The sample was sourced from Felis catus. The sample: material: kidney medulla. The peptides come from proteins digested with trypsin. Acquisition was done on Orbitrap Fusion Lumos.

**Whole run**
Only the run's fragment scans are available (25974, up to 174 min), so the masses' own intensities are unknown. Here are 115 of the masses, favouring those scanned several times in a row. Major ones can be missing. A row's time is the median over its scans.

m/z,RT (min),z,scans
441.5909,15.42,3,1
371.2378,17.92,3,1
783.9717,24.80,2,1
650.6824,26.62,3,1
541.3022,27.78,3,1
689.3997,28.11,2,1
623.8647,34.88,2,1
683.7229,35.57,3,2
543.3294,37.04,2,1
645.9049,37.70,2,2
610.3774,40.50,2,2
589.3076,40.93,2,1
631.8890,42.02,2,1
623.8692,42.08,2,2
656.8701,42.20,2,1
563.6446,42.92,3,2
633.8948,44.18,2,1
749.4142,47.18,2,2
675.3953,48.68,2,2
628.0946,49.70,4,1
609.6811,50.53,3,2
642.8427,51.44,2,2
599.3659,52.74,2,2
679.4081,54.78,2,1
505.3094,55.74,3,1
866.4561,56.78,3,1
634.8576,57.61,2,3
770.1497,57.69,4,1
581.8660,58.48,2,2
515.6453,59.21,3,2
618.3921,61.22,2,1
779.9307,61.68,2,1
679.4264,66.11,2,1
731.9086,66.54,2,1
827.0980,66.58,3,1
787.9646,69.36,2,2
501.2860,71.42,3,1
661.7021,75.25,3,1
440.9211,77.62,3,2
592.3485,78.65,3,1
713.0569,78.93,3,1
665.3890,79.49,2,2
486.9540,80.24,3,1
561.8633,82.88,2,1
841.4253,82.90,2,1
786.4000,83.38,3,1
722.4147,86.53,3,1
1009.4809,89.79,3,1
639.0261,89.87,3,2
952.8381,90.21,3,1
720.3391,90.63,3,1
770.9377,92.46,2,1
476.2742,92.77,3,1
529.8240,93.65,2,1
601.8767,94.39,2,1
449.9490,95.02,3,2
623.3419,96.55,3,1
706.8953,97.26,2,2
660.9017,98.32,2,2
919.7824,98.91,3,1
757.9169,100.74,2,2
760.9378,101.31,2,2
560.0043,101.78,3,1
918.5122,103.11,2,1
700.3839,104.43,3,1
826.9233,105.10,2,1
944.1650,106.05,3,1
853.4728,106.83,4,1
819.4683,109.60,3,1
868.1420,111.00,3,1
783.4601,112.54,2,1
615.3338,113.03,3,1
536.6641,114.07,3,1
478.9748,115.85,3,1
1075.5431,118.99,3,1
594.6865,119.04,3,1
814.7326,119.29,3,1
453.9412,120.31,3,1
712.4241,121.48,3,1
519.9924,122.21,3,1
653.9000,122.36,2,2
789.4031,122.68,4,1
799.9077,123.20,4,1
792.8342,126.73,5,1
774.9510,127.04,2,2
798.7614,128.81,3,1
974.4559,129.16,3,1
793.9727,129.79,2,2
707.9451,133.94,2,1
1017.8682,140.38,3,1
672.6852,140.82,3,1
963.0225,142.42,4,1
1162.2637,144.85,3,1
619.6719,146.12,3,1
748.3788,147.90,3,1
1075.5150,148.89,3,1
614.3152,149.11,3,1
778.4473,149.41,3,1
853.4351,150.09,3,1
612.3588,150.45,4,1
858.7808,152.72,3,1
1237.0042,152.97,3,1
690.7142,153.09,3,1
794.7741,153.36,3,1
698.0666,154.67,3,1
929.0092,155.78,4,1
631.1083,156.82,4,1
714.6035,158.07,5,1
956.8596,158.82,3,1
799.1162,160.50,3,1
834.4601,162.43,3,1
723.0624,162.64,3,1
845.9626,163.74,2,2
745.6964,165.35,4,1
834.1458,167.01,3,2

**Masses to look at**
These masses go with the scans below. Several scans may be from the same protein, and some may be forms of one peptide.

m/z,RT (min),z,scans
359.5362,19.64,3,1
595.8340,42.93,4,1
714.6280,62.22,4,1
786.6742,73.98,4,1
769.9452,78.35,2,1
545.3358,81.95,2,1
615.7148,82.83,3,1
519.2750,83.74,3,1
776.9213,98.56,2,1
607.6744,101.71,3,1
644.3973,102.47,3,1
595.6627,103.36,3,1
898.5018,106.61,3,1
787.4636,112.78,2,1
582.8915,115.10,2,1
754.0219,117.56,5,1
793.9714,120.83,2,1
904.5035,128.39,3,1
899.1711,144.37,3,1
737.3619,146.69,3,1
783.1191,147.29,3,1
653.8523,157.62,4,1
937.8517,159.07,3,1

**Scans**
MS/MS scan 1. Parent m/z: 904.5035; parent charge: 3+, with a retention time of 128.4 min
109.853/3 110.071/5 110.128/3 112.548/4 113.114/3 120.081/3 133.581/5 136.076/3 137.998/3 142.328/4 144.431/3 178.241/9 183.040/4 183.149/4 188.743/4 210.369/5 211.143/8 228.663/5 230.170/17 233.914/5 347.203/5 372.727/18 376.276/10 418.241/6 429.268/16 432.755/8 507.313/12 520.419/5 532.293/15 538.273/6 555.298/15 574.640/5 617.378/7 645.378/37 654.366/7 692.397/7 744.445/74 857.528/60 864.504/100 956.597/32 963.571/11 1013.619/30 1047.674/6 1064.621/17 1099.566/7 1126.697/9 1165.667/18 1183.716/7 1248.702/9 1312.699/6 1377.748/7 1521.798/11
Ion assignments: 347.203 (y3 +ATR); 418.241 (y4 +A); 555.298 (y5 +H); 654.366 (y6 +V); 864.504 (y8 +PL); 432.755 (y8++); 963.571 (y9 +V); 1064.621 (y10 +T); 1165.667 (y11 +T); 1312.699 (y12 +M[Oxidation]); 532.293 (b4); 645.378 (b5 +L); 744.445 (b6 +V); 857.528 (b7 +L); 956.597 (b8 +V); 1013.619 (b9 +G); 1126.697 (b10 +L); 1183.716 (b11 +G); 538.273 (y5-NH3); 1248.702 (y12-CH4SO); 1377.748 (y13-CH4SO); 1521.798 (y15-CH4SO); 617.378 (a5); 183.149 (PL-CO internal); 211.143 (PL internal); 110.071 (imm H); 230.170 (tag ion)
Candidate: [TMT6plex]-SGGTLVLVGLGSEM[Oxidation]TTVPLVHAATR
Conf.: 0.99
Competing matches: none

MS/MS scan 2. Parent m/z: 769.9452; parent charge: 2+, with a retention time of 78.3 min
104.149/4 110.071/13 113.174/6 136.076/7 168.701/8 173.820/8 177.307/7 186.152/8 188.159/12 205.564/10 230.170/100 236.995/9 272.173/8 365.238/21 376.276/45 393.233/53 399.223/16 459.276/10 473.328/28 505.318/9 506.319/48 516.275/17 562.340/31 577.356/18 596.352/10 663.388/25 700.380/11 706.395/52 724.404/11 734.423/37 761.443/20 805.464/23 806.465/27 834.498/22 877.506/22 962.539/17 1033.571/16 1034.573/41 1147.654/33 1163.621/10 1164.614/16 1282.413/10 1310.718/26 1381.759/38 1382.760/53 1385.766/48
Ion assignments: 376.276 (y1 +K[TMT6plex]); 505.318 (y2 +E); 562.340 (y3 +G); 663.388 (y4 +T); 734.423 (y5 +A); 962.539 (y7 +EV); 1033.571 (y8 +A); 393.233 (b1 +[TMT6plex]-Y); 506.319 (b2 +L); 577.356 (b3 +A); 706.395 (b4 +E); 805.464 (b5 +V); 1034.573 (b8 +ATG); 1163.621 (b9 +E); 365.238 (a1); 136.076 (imm Y); 230.170 (tag ion)
Candidate: [TMT6plex]-YLAEVATGEK[TMT6plex]
Conf.: 0.99
Competing matches: none

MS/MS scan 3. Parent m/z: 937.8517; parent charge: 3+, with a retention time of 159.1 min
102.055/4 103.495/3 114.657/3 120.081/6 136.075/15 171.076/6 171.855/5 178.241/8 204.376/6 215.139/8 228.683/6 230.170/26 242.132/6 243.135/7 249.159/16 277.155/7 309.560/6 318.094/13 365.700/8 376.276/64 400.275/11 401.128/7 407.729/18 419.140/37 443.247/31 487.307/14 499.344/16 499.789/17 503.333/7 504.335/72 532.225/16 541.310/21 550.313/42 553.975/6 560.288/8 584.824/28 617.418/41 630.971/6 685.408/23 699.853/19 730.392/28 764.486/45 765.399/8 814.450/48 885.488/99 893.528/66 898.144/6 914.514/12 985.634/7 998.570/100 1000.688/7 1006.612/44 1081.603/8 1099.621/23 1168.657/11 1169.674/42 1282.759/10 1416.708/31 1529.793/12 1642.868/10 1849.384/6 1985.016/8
Ion assignments: 376.276 (y1 +K[TMT6plex]); 504.335 (y2 +Q); 617.418 (y3 +L); 764.486 (y4 +F); 893.528 (y5 +E); 1006.612 (y6 +L); 1169.674 (y7 +Y); 1282.759 (y8 +L); 400.275 (b2 +[TMT6plex]-AV); 499.344 (b3 +V); 685.408 (b5 +GE); 814.450 (b6 +E); 885.488 (b7 +A); 998.570 (b8 +L); 1099.621 (b9 +T); 1416.708 (b12 +SDD); 1529.793 (b13 +L); 1642.868 (b14 +L); 487.307 (y2-NH3); 1081.603 (b9-H2O); 215.139 (LT internal); 243.135 (LE internal); 249.159 (LY-CO internal); 277.155 (LY internal); 318.094 (SDD internal); 419.140 (TSDD internal); 102.055 (imm E); 120.081 (imm F); 136.075 (imm Y); 230.170 (tag ion)
Candidate: [TMT6plex]-AVVGEEALTSDDLLYLEFLQK[TMT6plex]
Conf.: 0.99
Competing matches: none

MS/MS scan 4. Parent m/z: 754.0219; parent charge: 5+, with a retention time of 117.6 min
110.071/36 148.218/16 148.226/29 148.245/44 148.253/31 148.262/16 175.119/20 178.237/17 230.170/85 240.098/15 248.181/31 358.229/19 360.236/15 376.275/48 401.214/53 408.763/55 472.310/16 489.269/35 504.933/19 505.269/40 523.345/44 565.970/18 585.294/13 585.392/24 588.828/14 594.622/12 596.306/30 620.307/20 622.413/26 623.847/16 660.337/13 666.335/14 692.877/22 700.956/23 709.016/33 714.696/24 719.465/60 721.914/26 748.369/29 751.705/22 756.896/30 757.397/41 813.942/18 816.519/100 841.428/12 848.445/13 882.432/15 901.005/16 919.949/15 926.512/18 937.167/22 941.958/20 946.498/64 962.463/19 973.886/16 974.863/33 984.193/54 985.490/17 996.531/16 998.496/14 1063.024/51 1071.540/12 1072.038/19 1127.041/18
Ion assignments: 376.275 (y1 +K[TMT6plex]); 523.345 (y2 +F); 622.413 (y3 +V); 719.465 (y4 +P); 360.236 (y4++); 816.519 (y5 +P); 408.763 (y5++); 700.956 (y8++ +NK[TMT6plex]L); 973.886 (y21+++); 358.229 (b1 +[TMT6plex]-Q); 489.269 (b2 +M); 620.307 (b3 +M); 748.369 (b4 +Q); 962.463 (b6 +VD); 594.622 (b13+++); 941.958 (b14++ +T); 998.496 (b15++ +L); 1063.024 (b16++ +E); 709.016 (b16+++); 1127.041 (b17++ +Q); 751.705 (b17+++); 946.498 (b20+++ +LNK[TMT6plex]); 984.193 (b21+++ +L); 882.432 (b13-H2O++); 472.310 (NK[TMT6plex] internal); 585.392 (LNK[TMT6plex] internal); 110.071 (imm H); 230.170 (tag ion)
Candidate: [TMT6plex]-QMMQVDEHARPQTTLEQLNK[TMT6plex]LPPVFK[TMT6plex]
Conf.: 0.99
Competing matches: none

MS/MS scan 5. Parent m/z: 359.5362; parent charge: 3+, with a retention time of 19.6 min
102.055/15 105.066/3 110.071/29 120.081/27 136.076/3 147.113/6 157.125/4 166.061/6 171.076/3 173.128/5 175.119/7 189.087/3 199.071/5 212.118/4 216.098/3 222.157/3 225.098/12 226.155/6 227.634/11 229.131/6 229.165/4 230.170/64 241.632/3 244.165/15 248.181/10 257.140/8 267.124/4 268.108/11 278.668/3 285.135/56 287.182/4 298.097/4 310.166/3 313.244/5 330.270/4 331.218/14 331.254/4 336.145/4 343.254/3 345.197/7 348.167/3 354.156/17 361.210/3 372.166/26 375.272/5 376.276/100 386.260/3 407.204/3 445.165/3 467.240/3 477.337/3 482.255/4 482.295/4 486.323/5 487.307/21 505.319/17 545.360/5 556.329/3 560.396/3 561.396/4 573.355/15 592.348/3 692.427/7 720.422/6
Ion assignments: none made
Candidate: unassigned

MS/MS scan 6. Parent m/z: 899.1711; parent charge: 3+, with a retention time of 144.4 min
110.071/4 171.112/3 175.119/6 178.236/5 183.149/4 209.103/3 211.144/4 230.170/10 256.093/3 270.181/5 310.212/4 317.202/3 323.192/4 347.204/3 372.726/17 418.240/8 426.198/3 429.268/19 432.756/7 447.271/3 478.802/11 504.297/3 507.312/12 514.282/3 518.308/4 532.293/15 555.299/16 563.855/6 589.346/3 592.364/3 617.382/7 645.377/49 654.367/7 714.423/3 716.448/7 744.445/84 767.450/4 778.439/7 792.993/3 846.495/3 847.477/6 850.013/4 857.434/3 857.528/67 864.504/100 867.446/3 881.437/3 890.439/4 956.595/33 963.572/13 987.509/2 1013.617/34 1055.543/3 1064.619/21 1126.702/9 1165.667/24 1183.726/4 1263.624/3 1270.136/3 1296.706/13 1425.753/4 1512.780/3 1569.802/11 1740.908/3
Compared with scan 1, the neutral mass is about 16.00 Da lighter. Shared peaks include scan 1's y4, y5, y6, y8, y8++, y9, y10 and y11. Shifted by that mass: that scan's y12 to 1296.706.
Ion assignments: 175.119 (y1 +R); 347.204 (y3 +AT); 418.240 (y4 +A); 555.299 (y5 +H); 654.367 (y6 +V); 767.450 (y7 +L); 864.504 (y8 +P); 432.756 (y8++); 963.572 (y9 +V); 1064.619 (y10 +T); 1165.667 (y11 +T); 1296.706 (y12 +M); 1425.753 (y13 +E); 1512.780 (y14 +S); 1569.802 (y15 +G); 317.202 (b1 +[TMT6plex]-S); 532.293 (b4 +GGT); 645.377 (b5 +L); 744.445 (b6 +V); 857.528 (b7 +L); 956.595 (b8 +V); 1013.617 (b9 +G); 1126.702 (b10 +L); 1183.726 (b11 +G); 846.495 (y8-H2O); 847.477 (y8-NH3); 514.282 (b4-H2O); 504.297 (a4); 617.382 (a5); 716.448 (a6); 171.112 (GL internal); 183.149 (PL-CO internal); 209.103 (HA internal); 211.144 (PL internal); 270.181 (LVG internal); 310.212 (VPL internal); 447.271 (PLVH internal); 518.308 (PLVHA internal); 589.346 (PLVHAA internal); 110.071 (imm H); 230.170 (tag ion)
Candidate: [TMT6plex]-SGGTLVLVGLGSEMTTVPLVHAATR
Conf.: 0.99
Competing matches: none

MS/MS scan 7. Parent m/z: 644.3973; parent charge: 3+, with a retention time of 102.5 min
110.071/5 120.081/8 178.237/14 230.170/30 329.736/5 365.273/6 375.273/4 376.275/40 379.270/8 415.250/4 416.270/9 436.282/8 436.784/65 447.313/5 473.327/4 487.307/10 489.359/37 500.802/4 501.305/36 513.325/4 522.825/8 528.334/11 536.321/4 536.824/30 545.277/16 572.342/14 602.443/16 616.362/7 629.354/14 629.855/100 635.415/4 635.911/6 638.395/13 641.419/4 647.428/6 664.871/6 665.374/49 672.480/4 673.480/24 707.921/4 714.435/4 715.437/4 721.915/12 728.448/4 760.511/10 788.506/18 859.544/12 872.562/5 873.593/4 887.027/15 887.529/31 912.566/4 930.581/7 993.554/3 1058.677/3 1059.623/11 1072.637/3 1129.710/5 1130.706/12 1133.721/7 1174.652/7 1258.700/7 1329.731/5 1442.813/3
Ion assignments: 376.275 (y1 +K[TMT6plex]); 489.359 (y2 +L); 602.443 (y3 +L); 673.480 (y4 +A); 788.506 (y5 +D); 859.544 (y6 +A); 930.581 (y7 +A); 1059.623 (y8 +E); 1174.652 (y9 +D); 329.736 (b2++ +[TMT6plex]-K[TMT6plex]A); 379.270 (b3++ +V); 872.562 (b4 +D); 436.784 (b4++); 501.305 (b5++ +E); 1072.637 (b6 +A); 536.824 (b6++); 572.342 (b7++ +A); 1258.700 (b8 +D); 629.855 (b8++); 1329.731 (b9 +A); 665.374 (b9++); 1442.813 (b10 +L); 721.915 (b10++); 912.566 (y7-H2O); 638.395 (precursor-H2O+++); 230.170 (tag ion)
Candidate: [TMT6plex]-K[TMT6plex]AVDEAADALLK[TMT6plex]
Conf.: 0.99
Competing matches: none

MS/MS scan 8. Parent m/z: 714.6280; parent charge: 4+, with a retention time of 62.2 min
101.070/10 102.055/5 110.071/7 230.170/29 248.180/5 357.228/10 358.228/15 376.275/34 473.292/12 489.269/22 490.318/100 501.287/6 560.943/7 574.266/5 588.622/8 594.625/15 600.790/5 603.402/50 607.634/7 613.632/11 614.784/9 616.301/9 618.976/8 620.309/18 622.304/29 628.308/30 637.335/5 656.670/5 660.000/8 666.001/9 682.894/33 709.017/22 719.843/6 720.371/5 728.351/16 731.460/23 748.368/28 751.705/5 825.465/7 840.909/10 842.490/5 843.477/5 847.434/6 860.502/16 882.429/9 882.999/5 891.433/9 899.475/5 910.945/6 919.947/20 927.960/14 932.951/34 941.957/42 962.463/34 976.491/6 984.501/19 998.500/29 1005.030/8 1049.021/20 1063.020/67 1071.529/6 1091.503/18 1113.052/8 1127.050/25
Compared with scan 4, this peptide measures about 910.59 Da lighter. Shared peaks include scan 4's b13+++, b14++, b15++, b16++, b16+++, b17++, b17+++ and y1.
Ion assignments: 376.275 (y1 +K[TMT6plex]); 490.318 (y2 +N); 603.402 (y3 +L); 731.460 (y4 +Q); 860.502 (y5 +E); 882.999 (y13++); 1005.030 (y15++ +DE); 358.228 (b1 +[TMT6plex]-Q); 489.269 (b2 +M); 620.309 (b3 +M); 748.368 (b4 +Q); 847.434 (b5 +V); 962.463 (b6 +D); 1091.503 (b7 +E); 614.784 (b8++ +H); 728.351 (b10++ +AR); 840.909 (b12++ +PQ); 560.943 (b12+++); 891.433 (b13++ +T); 594.625 (b13+++); 941.957 (b14++ +T); 628.308 (b14+++); 998.500 (b15++ +L); 666.001 (b15+++); 1063.020 (b16++ +E); 709.017 (b16+++); 1127.050 (b17++ +Q); 751.705 (b17+++); 473.292 (y2-NH3); 842.490 (y5-H2O); 843.477 (y5-NH3); 719.843 (b10-NH3++); 882.429 (b13-H2O++); 932.951 (b14-H2O++); 720.371 (a4); 101.070 (imm Q); 102.055 (imm E); 110.071 (imm H); 230.170 (tag ion)
Candidate: [TMT6plex]-QMMQVDEHARPQTTLEQLNK[TMT6plex]
Conf.: 0.99
Competing matches: none

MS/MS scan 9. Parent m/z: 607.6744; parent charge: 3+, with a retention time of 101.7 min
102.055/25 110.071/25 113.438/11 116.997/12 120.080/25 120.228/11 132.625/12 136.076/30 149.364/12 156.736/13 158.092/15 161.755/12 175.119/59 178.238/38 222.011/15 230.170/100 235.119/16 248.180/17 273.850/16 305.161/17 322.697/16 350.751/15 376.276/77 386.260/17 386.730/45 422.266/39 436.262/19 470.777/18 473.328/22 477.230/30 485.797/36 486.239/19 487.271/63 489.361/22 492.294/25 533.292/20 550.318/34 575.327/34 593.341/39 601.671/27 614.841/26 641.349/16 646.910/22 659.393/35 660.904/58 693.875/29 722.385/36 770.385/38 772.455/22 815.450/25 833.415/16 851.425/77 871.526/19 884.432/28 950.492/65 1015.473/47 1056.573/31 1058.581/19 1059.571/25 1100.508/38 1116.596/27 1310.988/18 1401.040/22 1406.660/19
Ion assignments: 175.119 (y1 +R); 492.294 (y4 +GLF); 593.341 (y5 +T); 722.385 (y6 +E); 851.425 (y7 +E); 950.492 (y8 +V); 772.455 (b5); 386.730 (b5++); 871.526 (b6 +V); 436.262 (b6++); 485.797 (b7++ +V); 550.318 (b8++ +E); 614.841 (b9++ +E); 693.875 (b11++ +TG); 158.092 (y1-NH3); 305.161 (y2-NH3); 575.327 (y5-H2O); 833.415 (y7-H2O); 601.671 (precursor-H2O+++); 102.055 (imm E); 120.080 (imm F); 230.170 (tag ion)
Candidate: [TMT6plex]-RGELSVVEETGLFR
Conf.: 0.99
Competing matches: none

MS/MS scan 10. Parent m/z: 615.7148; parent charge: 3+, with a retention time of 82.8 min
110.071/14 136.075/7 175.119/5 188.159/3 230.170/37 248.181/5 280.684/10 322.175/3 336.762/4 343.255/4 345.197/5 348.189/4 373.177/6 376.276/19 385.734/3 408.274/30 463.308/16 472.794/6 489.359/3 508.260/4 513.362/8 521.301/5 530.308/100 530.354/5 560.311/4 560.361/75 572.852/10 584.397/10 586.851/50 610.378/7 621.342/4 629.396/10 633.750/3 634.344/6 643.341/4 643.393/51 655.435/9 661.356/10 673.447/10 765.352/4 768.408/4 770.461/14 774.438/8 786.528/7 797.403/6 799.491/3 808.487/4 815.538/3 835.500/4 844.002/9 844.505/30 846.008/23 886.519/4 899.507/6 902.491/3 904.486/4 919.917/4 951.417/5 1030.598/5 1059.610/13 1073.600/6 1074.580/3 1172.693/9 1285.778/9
Ion assignments: 376.276 (y1 +K[TMT6plex]); 463.308 (y2 +S); 560.361 (y3 +P); 280.684 (y3++); 673.447 (y4 +L); 786.528 (y5 +L); 1030.598 (y7 +ED); 343.255 (b1 +[TMT6plex]-L); 815.538 (b3 +K[TMT6plex]D); 408.274 (b3++); 472.794 (b4++ +E); 1059.610 (b5 +D); 530.308 (b5++); 1172.693 (b6 +L); 586.851 (b6++); 1285.778 (b7 +L); 643.393 (b7++); 655.435 (y4-H2O); 521.301 (b5-H2O++); 230.170 (tag ion)
Candidate: [TMT6plex]-LK[TMT6plex]DEDLLPSK[TMT6plex]
Conf.: 0.99
Competing matches: none

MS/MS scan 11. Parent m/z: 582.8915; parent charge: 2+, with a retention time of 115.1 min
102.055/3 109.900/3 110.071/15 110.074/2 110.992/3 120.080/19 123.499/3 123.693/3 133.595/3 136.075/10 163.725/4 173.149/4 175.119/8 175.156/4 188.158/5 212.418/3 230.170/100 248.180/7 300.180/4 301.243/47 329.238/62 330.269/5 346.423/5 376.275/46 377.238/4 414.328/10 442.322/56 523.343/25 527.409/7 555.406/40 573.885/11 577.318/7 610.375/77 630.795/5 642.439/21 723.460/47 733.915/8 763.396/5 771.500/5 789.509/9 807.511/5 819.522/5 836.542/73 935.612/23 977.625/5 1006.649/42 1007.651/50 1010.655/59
Ion assignments: none made
Candidate: not identified

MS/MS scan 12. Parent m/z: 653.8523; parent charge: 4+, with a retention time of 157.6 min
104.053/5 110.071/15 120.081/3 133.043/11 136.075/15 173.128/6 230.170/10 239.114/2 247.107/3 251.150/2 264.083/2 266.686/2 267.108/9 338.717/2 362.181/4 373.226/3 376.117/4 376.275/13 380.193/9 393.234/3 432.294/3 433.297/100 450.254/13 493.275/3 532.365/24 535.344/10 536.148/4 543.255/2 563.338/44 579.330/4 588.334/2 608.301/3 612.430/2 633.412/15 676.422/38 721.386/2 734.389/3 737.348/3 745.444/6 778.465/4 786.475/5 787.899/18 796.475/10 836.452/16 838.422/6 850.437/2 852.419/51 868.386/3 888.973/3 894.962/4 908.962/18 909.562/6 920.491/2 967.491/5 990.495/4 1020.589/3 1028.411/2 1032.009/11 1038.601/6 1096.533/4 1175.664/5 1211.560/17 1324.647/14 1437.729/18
Ion assignments: 376.275 (y1 +K[TMT6plex]); 433.297 (y2 +G); 532.365 (y3 +V); 266.686 (y3++); 633.412 (y4 +T); 796.475 (y5 +Y); 909.562 (y6 +I); 1038.601 (y7 +E); 1175.664 (y8 +H); 588.334 (y8++); 888.973 (y13++); 393.234 (b1 +[TMT6plex]-Y); 450.254 (b2 +G); 563.338 (b3 +I); 676.422 (b4 +I); 836.452 (b5 +C[Carbamidomethyl]); 967.491 (b6 +M); 1096.533 (b7 +E); 1211.560 (b8 +D); 1324.647 (b9 +L); 1437.729 (b10 +I); 787.899 (b11++ +H); 852.419 (b12++ +E); 908.962 (b13++ +I); 990.495 (b14++ +Y); 778.465 (y5-H2O); 1020.589 (y7-H2O); 579.330 (y8-H2O++); 1032.009 (b15-H2O++); 535.344 (a3); 239.114 (HE-CO internal); 251.150 (IH internal); 267.108 (HE internal); 362.181 (IHE-H2O internal); 376.117 (MED internal); 380.193 (IHE internal); 493.275 (LIHE internal); 536.148 (C[Carbamidomethyl]MED internal); 543.255 (HEIY internal); 104.053 (imm M); 110.071 (imm H); 133.043 (imm C(cam)); 136.075 (imm Y); 230.170 (tag ion)
Candidate: [TMT6plex]-YGIIC[Carbamidomethyl]MEDLIHEIYTVGK[TMT6plex]
Conf.: 0.99
Competing matches: none

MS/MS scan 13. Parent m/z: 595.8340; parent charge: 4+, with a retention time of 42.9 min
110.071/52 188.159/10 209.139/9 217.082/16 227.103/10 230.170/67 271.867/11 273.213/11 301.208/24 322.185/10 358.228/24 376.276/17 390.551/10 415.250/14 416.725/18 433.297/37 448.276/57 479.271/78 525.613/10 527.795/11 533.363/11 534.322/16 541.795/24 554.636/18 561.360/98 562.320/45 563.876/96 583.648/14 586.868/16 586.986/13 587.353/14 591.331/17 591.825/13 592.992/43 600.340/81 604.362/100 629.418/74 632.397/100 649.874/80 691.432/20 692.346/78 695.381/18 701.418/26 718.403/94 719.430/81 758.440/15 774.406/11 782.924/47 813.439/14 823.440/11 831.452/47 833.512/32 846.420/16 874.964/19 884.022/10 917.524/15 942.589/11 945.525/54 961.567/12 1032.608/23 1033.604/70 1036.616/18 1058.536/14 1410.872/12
Ion assignments: 376.276 (y1 +K[TMT6plex]); 433.297 (y2 +G); 604.362 (y4 +GN); 600.340 (y9++); 649.874 (y10++ +V); 718.403 (y11++ +H); 479.271 (y11+++); 782.924 (y12++ +E); 831.452 (y13++ +P); 554.636 (y13+++); 874.964 (y14++ +S); 583.648 (y14+++); 301.208 (b1 +[TMT6plex]-A); 448.276 (b2 +F); 561.360 (b3 +L); 632.397 (b4 +A); 719.430 (b5 +S); 945.525 (b7 +PE); 541.795 (b8++ +H); 591.331 (b9++ +V); 592.992 (b14+++); 591.825 (y9-NH3++); 774.406 (y12-NH3++); 701.418 (b5-H2O); 273.213 (a1); 533.363 (a3); 691.432 (a5); 917.524 (a7); 227.103 (PE internal); 110.071 (imm H); 230.170 (tag ion)
Candidate: [TMT6plex]-AFLASPEHVNRPIN[Deamidated]GNGK[TMT6plex]
Conf.: 0.55
Competing matches: [TMT6plex]-AFLASPEHVN[Deamidated]RPINGNGK[TMT6plex] (0.40)

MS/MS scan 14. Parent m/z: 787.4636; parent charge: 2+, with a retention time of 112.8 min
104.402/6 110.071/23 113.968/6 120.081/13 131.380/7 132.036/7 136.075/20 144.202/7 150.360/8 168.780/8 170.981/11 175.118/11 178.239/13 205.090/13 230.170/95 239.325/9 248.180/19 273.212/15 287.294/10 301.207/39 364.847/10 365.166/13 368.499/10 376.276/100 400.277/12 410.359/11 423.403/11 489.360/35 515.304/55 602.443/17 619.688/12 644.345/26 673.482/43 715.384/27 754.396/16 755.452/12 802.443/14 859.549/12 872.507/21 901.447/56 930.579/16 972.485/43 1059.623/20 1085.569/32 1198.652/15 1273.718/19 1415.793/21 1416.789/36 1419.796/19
Compared with scan 7, the neutral mass is about 357.26 Da lighter. The peaks in common include scan 7's y1, y2, y3, y4, y6, y7 and y8. Shifted by that mass: scan 7's b4 to 515.304 (b3 here), b6 to 715.384 (b5 here), b8 to 901.447 (b7 here), b9 to 972.485 (b8 here), b10 to 1085.569 (b9 here).
Ion assignments: 376.276 (y1 +K[TMT6plex]); 489.360 (y2 +L); 602.443 (y3 +L); 673.482 (y4 +A); 859.549 (y6 +AD); 930.579 (y7 +A); 1059.623 (y8 +E); 1273.718 (y10 +VD); 301.207 (b1 +[TMT6plex]-A); 400.277 (b2 +V); 515.304 (b3 +D); 644.345 (b4 +E); 715.384 (b5 +A); 901.447 (b7 +AD); 972.485 (b8 +A); 1085.569 (b9 +L); 1198.652 (b10 +L); 273.212 (a1); 230.170 (tag ion)
Candidate: [TMT6plex]-AVDEAADALLK[TMT6plex]
Conf.: 0.99
Competing matches: none

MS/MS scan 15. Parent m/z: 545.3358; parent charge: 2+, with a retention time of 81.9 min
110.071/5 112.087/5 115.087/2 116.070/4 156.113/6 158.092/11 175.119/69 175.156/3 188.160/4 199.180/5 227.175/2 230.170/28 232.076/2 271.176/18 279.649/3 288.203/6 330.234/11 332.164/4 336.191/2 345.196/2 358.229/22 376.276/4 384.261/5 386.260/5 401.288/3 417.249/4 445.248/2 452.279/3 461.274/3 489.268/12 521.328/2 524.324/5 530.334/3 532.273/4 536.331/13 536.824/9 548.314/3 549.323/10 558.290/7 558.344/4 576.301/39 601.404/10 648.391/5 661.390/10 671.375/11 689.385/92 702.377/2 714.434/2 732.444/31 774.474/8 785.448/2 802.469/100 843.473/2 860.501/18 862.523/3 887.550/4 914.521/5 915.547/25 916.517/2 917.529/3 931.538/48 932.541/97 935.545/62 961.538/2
Ion assignments: 175.119 (y1 +R); 288.203 (y2 +L); 401.288 (y3 +L); 601.404 (y5 +SL); 732.444 (y6 +M); 358.229 (b1 +[TMT6plex]-Q); 489.268 (b2 +M); 576.301 (b3 +S); 689.385 (b4 +L); 802.469 (b5 +L); 915.547 (b6 +L); 158.092 (y1-NH3); 271.176 (y2-NH3); 384.261 (y3-NH3); 714.434 (y6-H2O); 558.290 (b3-H2O); 671.375 (b4-H2O); 785.448 (b5-NH3); 330.234 (a1); 461.274 (a2); 661.390 (a4); 774.474 (a5); 536.331 (precursor-H2O++); 536.824 (precursor-NH3++); 199.180 (LL-CO internal); 227.175 (LL internal); 332.164 (MSL internal); 445.248 (MSLL internal); 112.087 (imm R-NH3); 230.170 (tag ion)
Candidate: [TMT6plex]-QMSLLLR
Conf.: 0.99
Competing matches: none

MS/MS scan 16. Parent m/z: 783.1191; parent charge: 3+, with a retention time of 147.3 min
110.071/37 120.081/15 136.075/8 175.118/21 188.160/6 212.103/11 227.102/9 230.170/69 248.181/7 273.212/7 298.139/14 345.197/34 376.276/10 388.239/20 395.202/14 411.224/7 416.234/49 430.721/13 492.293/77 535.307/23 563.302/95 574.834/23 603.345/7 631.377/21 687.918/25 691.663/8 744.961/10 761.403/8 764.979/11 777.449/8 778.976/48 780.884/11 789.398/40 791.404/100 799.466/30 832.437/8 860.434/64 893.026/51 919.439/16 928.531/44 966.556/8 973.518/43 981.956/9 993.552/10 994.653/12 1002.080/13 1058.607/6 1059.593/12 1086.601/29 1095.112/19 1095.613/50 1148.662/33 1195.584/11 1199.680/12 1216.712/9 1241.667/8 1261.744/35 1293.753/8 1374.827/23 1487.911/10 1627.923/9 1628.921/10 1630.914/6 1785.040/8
Ion assignments: 175.118 (y1 +R); 492.293 (y4 +IFG); 791.404 (y7 +PSD); 1148.662 (y8 +K[TMT6plex]); 574.834 (y8++); 1261.744 (y9 +I); 631.377 (y9++); 1374.827 (y10 +I); 687.918 (y10++); 1487.911 (y11 +I); 1785.040 (y14 +PEA); 893.026 (y14++); 966.556 (y15++ +F); 1002.080 (y16++ +A); 345.197 (b1 +[TMT6plex]-D); 416.234 (b2 +A); 563.302 (b3 +F); 789.398 (b5 +PE); 860.434 (b6 +A); 973.518 (b7 +I); 1086.601 (b8 +I); 1199.680 (b9 +I); 778.976 (b10++ +K[TMT6plex]); 928.531 (b13++ +PSD); 1058.607 (b15++ +IF); 388.239 (a2); 535.307 (a3); 761.403 (a5); 832.437 (a6); 777.449 (precursor-NH3+++); 227.102 (PE internal); 298.139 (PEA internal); 411.224 (PEAI internal); 120.081 (imm F); 230.170 (tag ion)
Candidate: [TMT6plex]-DAFPEAIIIK[TMT6plex]PSDIFGR
Conf.: 0.99
Competing matches: none

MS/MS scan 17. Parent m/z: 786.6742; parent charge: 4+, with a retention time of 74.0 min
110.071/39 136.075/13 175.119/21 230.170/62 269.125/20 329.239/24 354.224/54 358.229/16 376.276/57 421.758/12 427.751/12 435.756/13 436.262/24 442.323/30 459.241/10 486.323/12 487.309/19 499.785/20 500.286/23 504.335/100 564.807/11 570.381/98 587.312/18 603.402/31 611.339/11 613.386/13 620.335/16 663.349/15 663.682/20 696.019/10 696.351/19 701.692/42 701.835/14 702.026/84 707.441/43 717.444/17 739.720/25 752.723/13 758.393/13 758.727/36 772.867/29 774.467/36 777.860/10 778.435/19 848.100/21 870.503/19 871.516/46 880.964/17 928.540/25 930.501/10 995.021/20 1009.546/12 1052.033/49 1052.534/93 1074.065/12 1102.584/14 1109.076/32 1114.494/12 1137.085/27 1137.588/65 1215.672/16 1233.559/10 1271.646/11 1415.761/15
Ion assignments: 376.276 (y1 +K[TMT6plex]); 504.335 (y2 +Q); 603.402 (y3 +V); 717.444 (y4 +N); 774.467 (y5 +G); 871.516 (y6 +P); 436.262 (y6++); 928.540 (y7 +G); 1137.588 (y16++); 758.727 (y16+++); 329.239 (b1 +[TMT6plex]-V); 442.323 (b2 +L); 570.381 (b3 +Q); 707.441 (b4 +H); 354.224 (b4++); 870.503 (b5 +Y); 435.756 (b5++); 499.785 (b6++ +Q); 701.835 (b9++ +EC[Carbamidomethyl]D); 587.312 (b10+++ +K[TMT6plex]); 620.335 (b11+++ +V); 663.349 (b12+++ +E); 1052.033 (b13++ +D); 701.692 (b13+++); 1137.085 (b15++ +LG); 758.393 (b15+++); 486.323 (y2-H2O); 487.309 (y2-NH3); 427.751 (y6-NH3++); 269.125 (PGN internal); 110.071 (imm H); 136.075 (imm Y); 230.170 (tag ion); 500.286 (b6++ isotope); 663.682 (b12+++ isotope); 702.026 (b13+++ isotope); 1052.534 (b13++ isotope)
Candidate: [TMT6plex]-VLQHYQEC[Carbamidomethyl]DK[TMT6plex]VEDLGPGNVQK[TMT6plex]
Conf.: 0.99
Competing matches: none

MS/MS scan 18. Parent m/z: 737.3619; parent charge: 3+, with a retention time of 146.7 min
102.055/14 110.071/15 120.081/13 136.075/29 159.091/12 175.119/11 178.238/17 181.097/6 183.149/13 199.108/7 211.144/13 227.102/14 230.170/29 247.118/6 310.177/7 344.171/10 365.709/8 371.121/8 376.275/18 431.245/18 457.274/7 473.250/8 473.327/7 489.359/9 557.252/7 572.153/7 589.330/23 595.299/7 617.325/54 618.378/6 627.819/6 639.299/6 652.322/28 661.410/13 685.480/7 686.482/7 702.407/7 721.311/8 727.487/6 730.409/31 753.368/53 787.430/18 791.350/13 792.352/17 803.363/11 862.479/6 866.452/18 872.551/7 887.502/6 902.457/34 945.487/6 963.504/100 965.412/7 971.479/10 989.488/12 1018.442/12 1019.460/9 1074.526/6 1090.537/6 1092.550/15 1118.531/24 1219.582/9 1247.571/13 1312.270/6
Ion assignments: 175.119 (y1 +R); 595.299 (y4 +FSW); 652.322 (y5 +G); 753.368 (y6 +T); 866.452 (y7 +L); 963.504 (y8 +P); 1092.550 (y9 +E); 431.245 (b2 +[TMT6plex]-SN); 617.325 (b3 +W); 730.409 (b4 +L); 787.430 (b5 +G); 902.457 (b6 +D); 989.488 (b7 +S); 1118.531 (b8 +E); 1247.571 (b9 +E); 344.171 (y2-NH3); 945.487 (y8-H2O); 473.250 (y8-H2O++); 971.479 (b7-H2O); 589.330 (a3); 1090.537 (a8); 1219.582 (a9); 183.149 (PL-CO internal); 199.108 (EP-CO internal); 211.144 (PL internal); 227.102 (EP internal); 102.055 (imm E); 120.081 (imm F); 159.091 (imm W); 230.170 (tag ion)
Candidate: [TMT6plex]-SNWLGDSEEPLTGFSWR
Conf.: 0.99
Competing matches: none

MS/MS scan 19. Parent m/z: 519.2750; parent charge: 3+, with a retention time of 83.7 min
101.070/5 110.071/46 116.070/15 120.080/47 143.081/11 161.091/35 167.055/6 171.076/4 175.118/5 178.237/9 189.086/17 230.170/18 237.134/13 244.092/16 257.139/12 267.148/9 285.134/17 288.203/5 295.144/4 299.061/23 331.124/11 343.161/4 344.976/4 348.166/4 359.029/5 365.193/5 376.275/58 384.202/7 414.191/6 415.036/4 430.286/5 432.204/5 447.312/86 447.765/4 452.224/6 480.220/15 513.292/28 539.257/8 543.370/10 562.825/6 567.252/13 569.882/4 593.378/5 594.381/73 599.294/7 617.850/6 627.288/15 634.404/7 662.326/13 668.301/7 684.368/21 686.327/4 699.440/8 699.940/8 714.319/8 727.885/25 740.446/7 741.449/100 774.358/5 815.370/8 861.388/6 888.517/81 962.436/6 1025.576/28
Ion assignments: 376.275 (y1 +K[TMT6plex]); 447.312 (y2 +A); 594.381 (y3 +F); 741.449 (y4 +F); 888.517 (y5 +F); 1025.576 (y6 +H); 513.292 (y6++); 562.825 (y7++ +V); 684.368 (y9++ +DQ); 727.885 (y10++ +S); 189.086 (b2 +TS); 668.301 (b6); 815.370 (b7 +F); 962.436 (b8 +F); 430.286 (y2-NH3); 171.076 (b2-H2O); 161.091 (a2); 237.134 (VH internal); 244.092 (DQ internal); 257.139 (HF-CO internal); 267.148 (FF-CO internal); 285.134 (HF internal); 295.144 (FF internal); 331.124 (SDQ internal); 343.161 (DQV internal); 365.193 (QVH internal); 384.202 (VHF internal); 432.204 (HFF internal); 480.220 (DQVH internal); 101.070 (imm Q); 110.071 (imm H); 120.080 (imm F); 230.170 (tag ion)
Candidate: TSDQVHFFFAK[TMT6plex]
Conf.: 0.99
Competing matches: none

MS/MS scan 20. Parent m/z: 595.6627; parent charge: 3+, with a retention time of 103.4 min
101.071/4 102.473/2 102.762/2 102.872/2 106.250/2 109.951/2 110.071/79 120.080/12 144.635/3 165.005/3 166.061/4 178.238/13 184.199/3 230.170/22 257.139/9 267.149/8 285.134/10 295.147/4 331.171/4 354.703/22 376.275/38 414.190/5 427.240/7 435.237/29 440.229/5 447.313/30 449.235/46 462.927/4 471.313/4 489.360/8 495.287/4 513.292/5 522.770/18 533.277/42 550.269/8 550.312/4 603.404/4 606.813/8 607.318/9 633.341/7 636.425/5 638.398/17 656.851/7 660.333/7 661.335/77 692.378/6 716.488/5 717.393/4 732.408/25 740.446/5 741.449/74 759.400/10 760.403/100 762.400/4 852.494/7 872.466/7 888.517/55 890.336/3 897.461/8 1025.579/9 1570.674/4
Compared with scan 19, this peptide measures about 229.16 Da heavier. The peaks in common include scan 19's y1, y2, y4, y5, y6 and y6++. Moved by the same mass: that scan's b6 to 897.461.
Ion assignments: 376.275 (y1 +K[TMT6plex]); 447.313 (y2 +A); 741.449 (y4 +FF); 888.517 (y5 +F); 1025.579 (y6 +H); 513.292 (y6++); 533.277 (b3 +[TMT6plex]-TSD); 661.335 (b4 +Q); 760.403 (b5 +V); 897.461 (b6 +H); 449.235 (b6++); 522.770 (b7++ +F); 440.229 (b6-H2O++); 633.341 (a4); 732.408 (a5); 257.139 (HF-CO internal); 285.134 (HF internal); 101.071 (imm Q); 110.071 (imm H); 120.080 (imm F); 230.170 (tag ion)
Candidate: [TMT6plex]-TSDQVHFFFAK[TMT6plex]
Conf.: 0.99
Competing matches: none

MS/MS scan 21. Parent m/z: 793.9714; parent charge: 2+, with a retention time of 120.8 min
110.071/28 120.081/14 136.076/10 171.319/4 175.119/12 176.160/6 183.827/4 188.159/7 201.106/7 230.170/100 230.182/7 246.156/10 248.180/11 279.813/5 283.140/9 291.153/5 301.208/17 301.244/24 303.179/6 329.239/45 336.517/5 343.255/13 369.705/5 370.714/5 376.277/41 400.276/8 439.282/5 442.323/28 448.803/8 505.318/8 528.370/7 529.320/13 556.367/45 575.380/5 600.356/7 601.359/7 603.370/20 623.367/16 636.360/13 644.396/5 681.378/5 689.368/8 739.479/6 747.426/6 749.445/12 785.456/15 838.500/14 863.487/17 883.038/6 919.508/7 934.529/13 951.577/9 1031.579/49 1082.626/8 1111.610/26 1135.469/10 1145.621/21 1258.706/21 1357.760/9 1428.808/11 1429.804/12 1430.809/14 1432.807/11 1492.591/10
Ion assignments: 376.277 (y1 +K[TMT6plex]); 505.318 (y2 +E); 636.360 (y3 +M); 749.445 (y4 +L); 863.487 (y5 +N); 934.529 (y6 +A); 1031.579 (y7 +P); 1145.621 (y8 +N); 1258.706 (y9 +L); 329.239 (b1 +[TMT6plex]-V); 442.323 (b2 +L); 556.367 (b3 +N); 838.500 (b6 +PAN); 951.577 (b7 +L); 1082.626 (b8 +M); 301.244 (a1); 528.370 (a3); 785.456 (precursor-NH3++); 283.140 (NPA internal); 230.170 (tag ion)
Candidate: [TMT6plex]-VLNPANLMEK[TMT6plex]
Conf.: 0.99
Competing matches: none

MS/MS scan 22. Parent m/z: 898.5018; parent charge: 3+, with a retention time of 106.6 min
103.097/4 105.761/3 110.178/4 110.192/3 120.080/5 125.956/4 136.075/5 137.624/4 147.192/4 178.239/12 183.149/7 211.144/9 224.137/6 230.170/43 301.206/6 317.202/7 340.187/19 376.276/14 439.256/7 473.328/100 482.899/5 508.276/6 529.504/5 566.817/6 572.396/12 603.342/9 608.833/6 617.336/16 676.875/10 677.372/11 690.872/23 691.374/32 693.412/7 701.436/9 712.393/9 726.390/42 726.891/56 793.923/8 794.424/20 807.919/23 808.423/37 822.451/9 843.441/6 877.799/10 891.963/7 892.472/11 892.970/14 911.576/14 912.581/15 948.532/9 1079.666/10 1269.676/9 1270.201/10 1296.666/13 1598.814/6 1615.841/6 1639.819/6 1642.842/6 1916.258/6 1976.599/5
Ion assignments: 376.276 (y1 +K[TMT6plex]); 473.328 (y2 +P); 572.396 (y3 +V); 701.436 (y4 +E); 911.576 (y6 +PL); 1079.666 (y8 +PA); 317.202 (b1 +[TMT6plex]-S); 948.532 (b4 +NC[Carbamidomethyl]K[TMT6plex]); 566.817 (b6++ +PS); 617.336 (b7++ +T); 690.872 (b8++ +F); 726.390 (b9++ +A); 807.919 (b10++ +Y); 891.963 (b12++ +PA); 340.187 (PLE internal); 439.256 (PLEV internal); 508.276 (PAPLE internal); 120.080 (imm F); 136.075 (imm Y); 230.170 (tag ion); 691.374 (b8++ isotope); 726.891 (b9++ isotope); 808.423 (b10++ isotope); 892.472 (b12++ isotope); 892.970 (b12++ 2nd isotope); 912.581 (y6 isotope)
Candidate: [TMT6plex]-SNC[Carbamidomethyl]K[TMT6plex]PSTFAYPAPLEVPK[TMT6plex]
Conf.: 0.99
Competing matches: none

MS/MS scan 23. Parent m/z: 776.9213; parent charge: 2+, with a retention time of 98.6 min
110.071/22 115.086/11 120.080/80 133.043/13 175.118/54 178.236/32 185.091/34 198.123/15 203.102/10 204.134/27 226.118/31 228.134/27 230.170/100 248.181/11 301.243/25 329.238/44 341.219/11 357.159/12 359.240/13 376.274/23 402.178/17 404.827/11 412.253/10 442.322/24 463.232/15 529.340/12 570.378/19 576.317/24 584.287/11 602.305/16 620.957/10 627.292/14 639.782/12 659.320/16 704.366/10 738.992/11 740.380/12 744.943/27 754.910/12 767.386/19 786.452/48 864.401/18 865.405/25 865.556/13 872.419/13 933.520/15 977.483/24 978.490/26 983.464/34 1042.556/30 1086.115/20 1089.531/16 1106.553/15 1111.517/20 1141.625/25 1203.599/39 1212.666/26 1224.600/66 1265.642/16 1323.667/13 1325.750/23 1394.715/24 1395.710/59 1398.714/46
Ion assignments: 175.118 (y1 +R); 359.240 (y3 +AI); 767.386 (y6 +FC[Carbamidomethyl]T); 983.464 (y8 +SE); 1111.517 (y9 +Q); 1224.600 (y10 +L); 329.238 (b1 +[TMT6plex]-V); 442.322 (b2 +L); 570.378 (b3 +Q); 786.452 (b5 +SE); 933.520 (b6 +F); 1265.642 (b9 +C[Carbamidomethyl]TA); 602.305 (y5-H2O); 301.243 (a1); 120.080 (imm F); 133.043 (imm C(cam)); 230.170 (tag ion)
Candidate: [TMT6plex]-VLQSEFC[Carbamidomethyl]TAIR
Conf.: 0.99
Competing matches: none

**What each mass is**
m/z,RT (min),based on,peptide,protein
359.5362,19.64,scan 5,not assigned,-
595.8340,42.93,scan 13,[TMT6plex]-AFLASPEHVNRPIN[Deamidated]GNGK[TMT6plex] (site uncertain),GSTP1
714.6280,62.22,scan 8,[TMT6plex]-QMMQVDEHARPQTTLEQLNK[TMT6plex],ACAA2
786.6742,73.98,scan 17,[TMT6plex]-VLQHYQEC[Carbamidomethyl]DK[TMT6plex]VEDLGPGNVQK[TMT6plex],MTCH2
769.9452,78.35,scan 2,[TMT6plex]-YLAEVATGEK[TMT6plex],YWHAG
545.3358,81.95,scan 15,[TMT6plex]-QMSLLLR,ATP5F1A
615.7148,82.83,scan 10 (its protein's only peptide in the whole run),[TMT6plex]-LK[TMT6plex]DEDLLPSK[TMT6plex],LCMT1 (rests on one peptide)
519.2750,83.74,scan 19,TSDQVHFFFAK[TMT6plex],SERPINC1
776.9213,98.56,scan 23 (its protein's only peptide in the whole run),[TMT6plex]-VLQSEFC[Carbamidomethyl]TAIR,LIN7A (rests on one peptide)
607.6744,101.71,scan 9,[TMT6plex]-RGELSVVEETGLFR,ARHGEF16
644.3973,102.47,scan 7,[TMT6plex]-K[TMT6plex]AVDEAADALLK[TMT6plex],IMMT
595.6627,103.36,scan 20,[TMT6plex]-TSDQVHFFFAK[TMT6plex],SERPINC1
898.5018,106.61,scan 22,[TMT6plex]-SNC[Carbamidomethyl]K[TMT6plex]PSTFAYPAPLEVPK[TMT6plex],PSMD1
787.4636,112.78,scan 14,[TMT6plex]-AVDEAADALLK[TMT6plex],IMMT
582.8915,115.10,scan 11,not assigned,-
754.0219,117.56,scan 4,[TMT6plex]-QMMQVDEHARPQTTLEQLNK[TMT6plex]LPPVFK[TMT6plex],ACAA2
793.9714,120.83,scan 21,[TMT6plex]-VLNPANLMEK[TMT6plex],ATL3
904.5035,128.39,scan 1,[TMT6plex]-SGGTLVLVGLGSEM[Oxidation]TTVPLVHAATR,SORD
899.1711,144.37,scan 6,[TMT6plex]-SGGTLVLVGLGSEMTTVPLVHAATR,SORD
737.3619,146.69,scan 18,[TMT6plex]-SNWLGDSEEPLTGFSWR,ATL3
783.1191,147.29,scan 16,[TMT6plex]-DAFPEAIIIK[TMT6plex]PSDIFGR,NDUFA9
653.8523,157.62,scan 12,[TMT6plex]-YGIIC[Carbamidomethyl]MEDLIHEIYTVGK[TMT6plex],RPL7
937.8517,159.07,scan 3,[TMT6plex]-AVVGEEALTSDDLLYLEFLQK[TMT6plex],PGM1

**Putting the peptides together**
- Scans 4 and 8: 2 peptides of Acetyl-CoA acyltransferase 2 (ACAA2, A0ABI7Y556). These scans cover residues 215-240 of its 397 residues.
- Scans 7 and 14: 2 peptides of MICOS complex subunit MIC60 (IMMT, A0ABI7VZU1). These scans cover residues 285-296 of its 757 residues.
- Scans 18 and 21: 2 peptides of GB1/RHD3-type G domain-containing protein (ATL3, A0ABI8AGF4). These scans cover residues 75-91 and 282-291 of its 523 residues.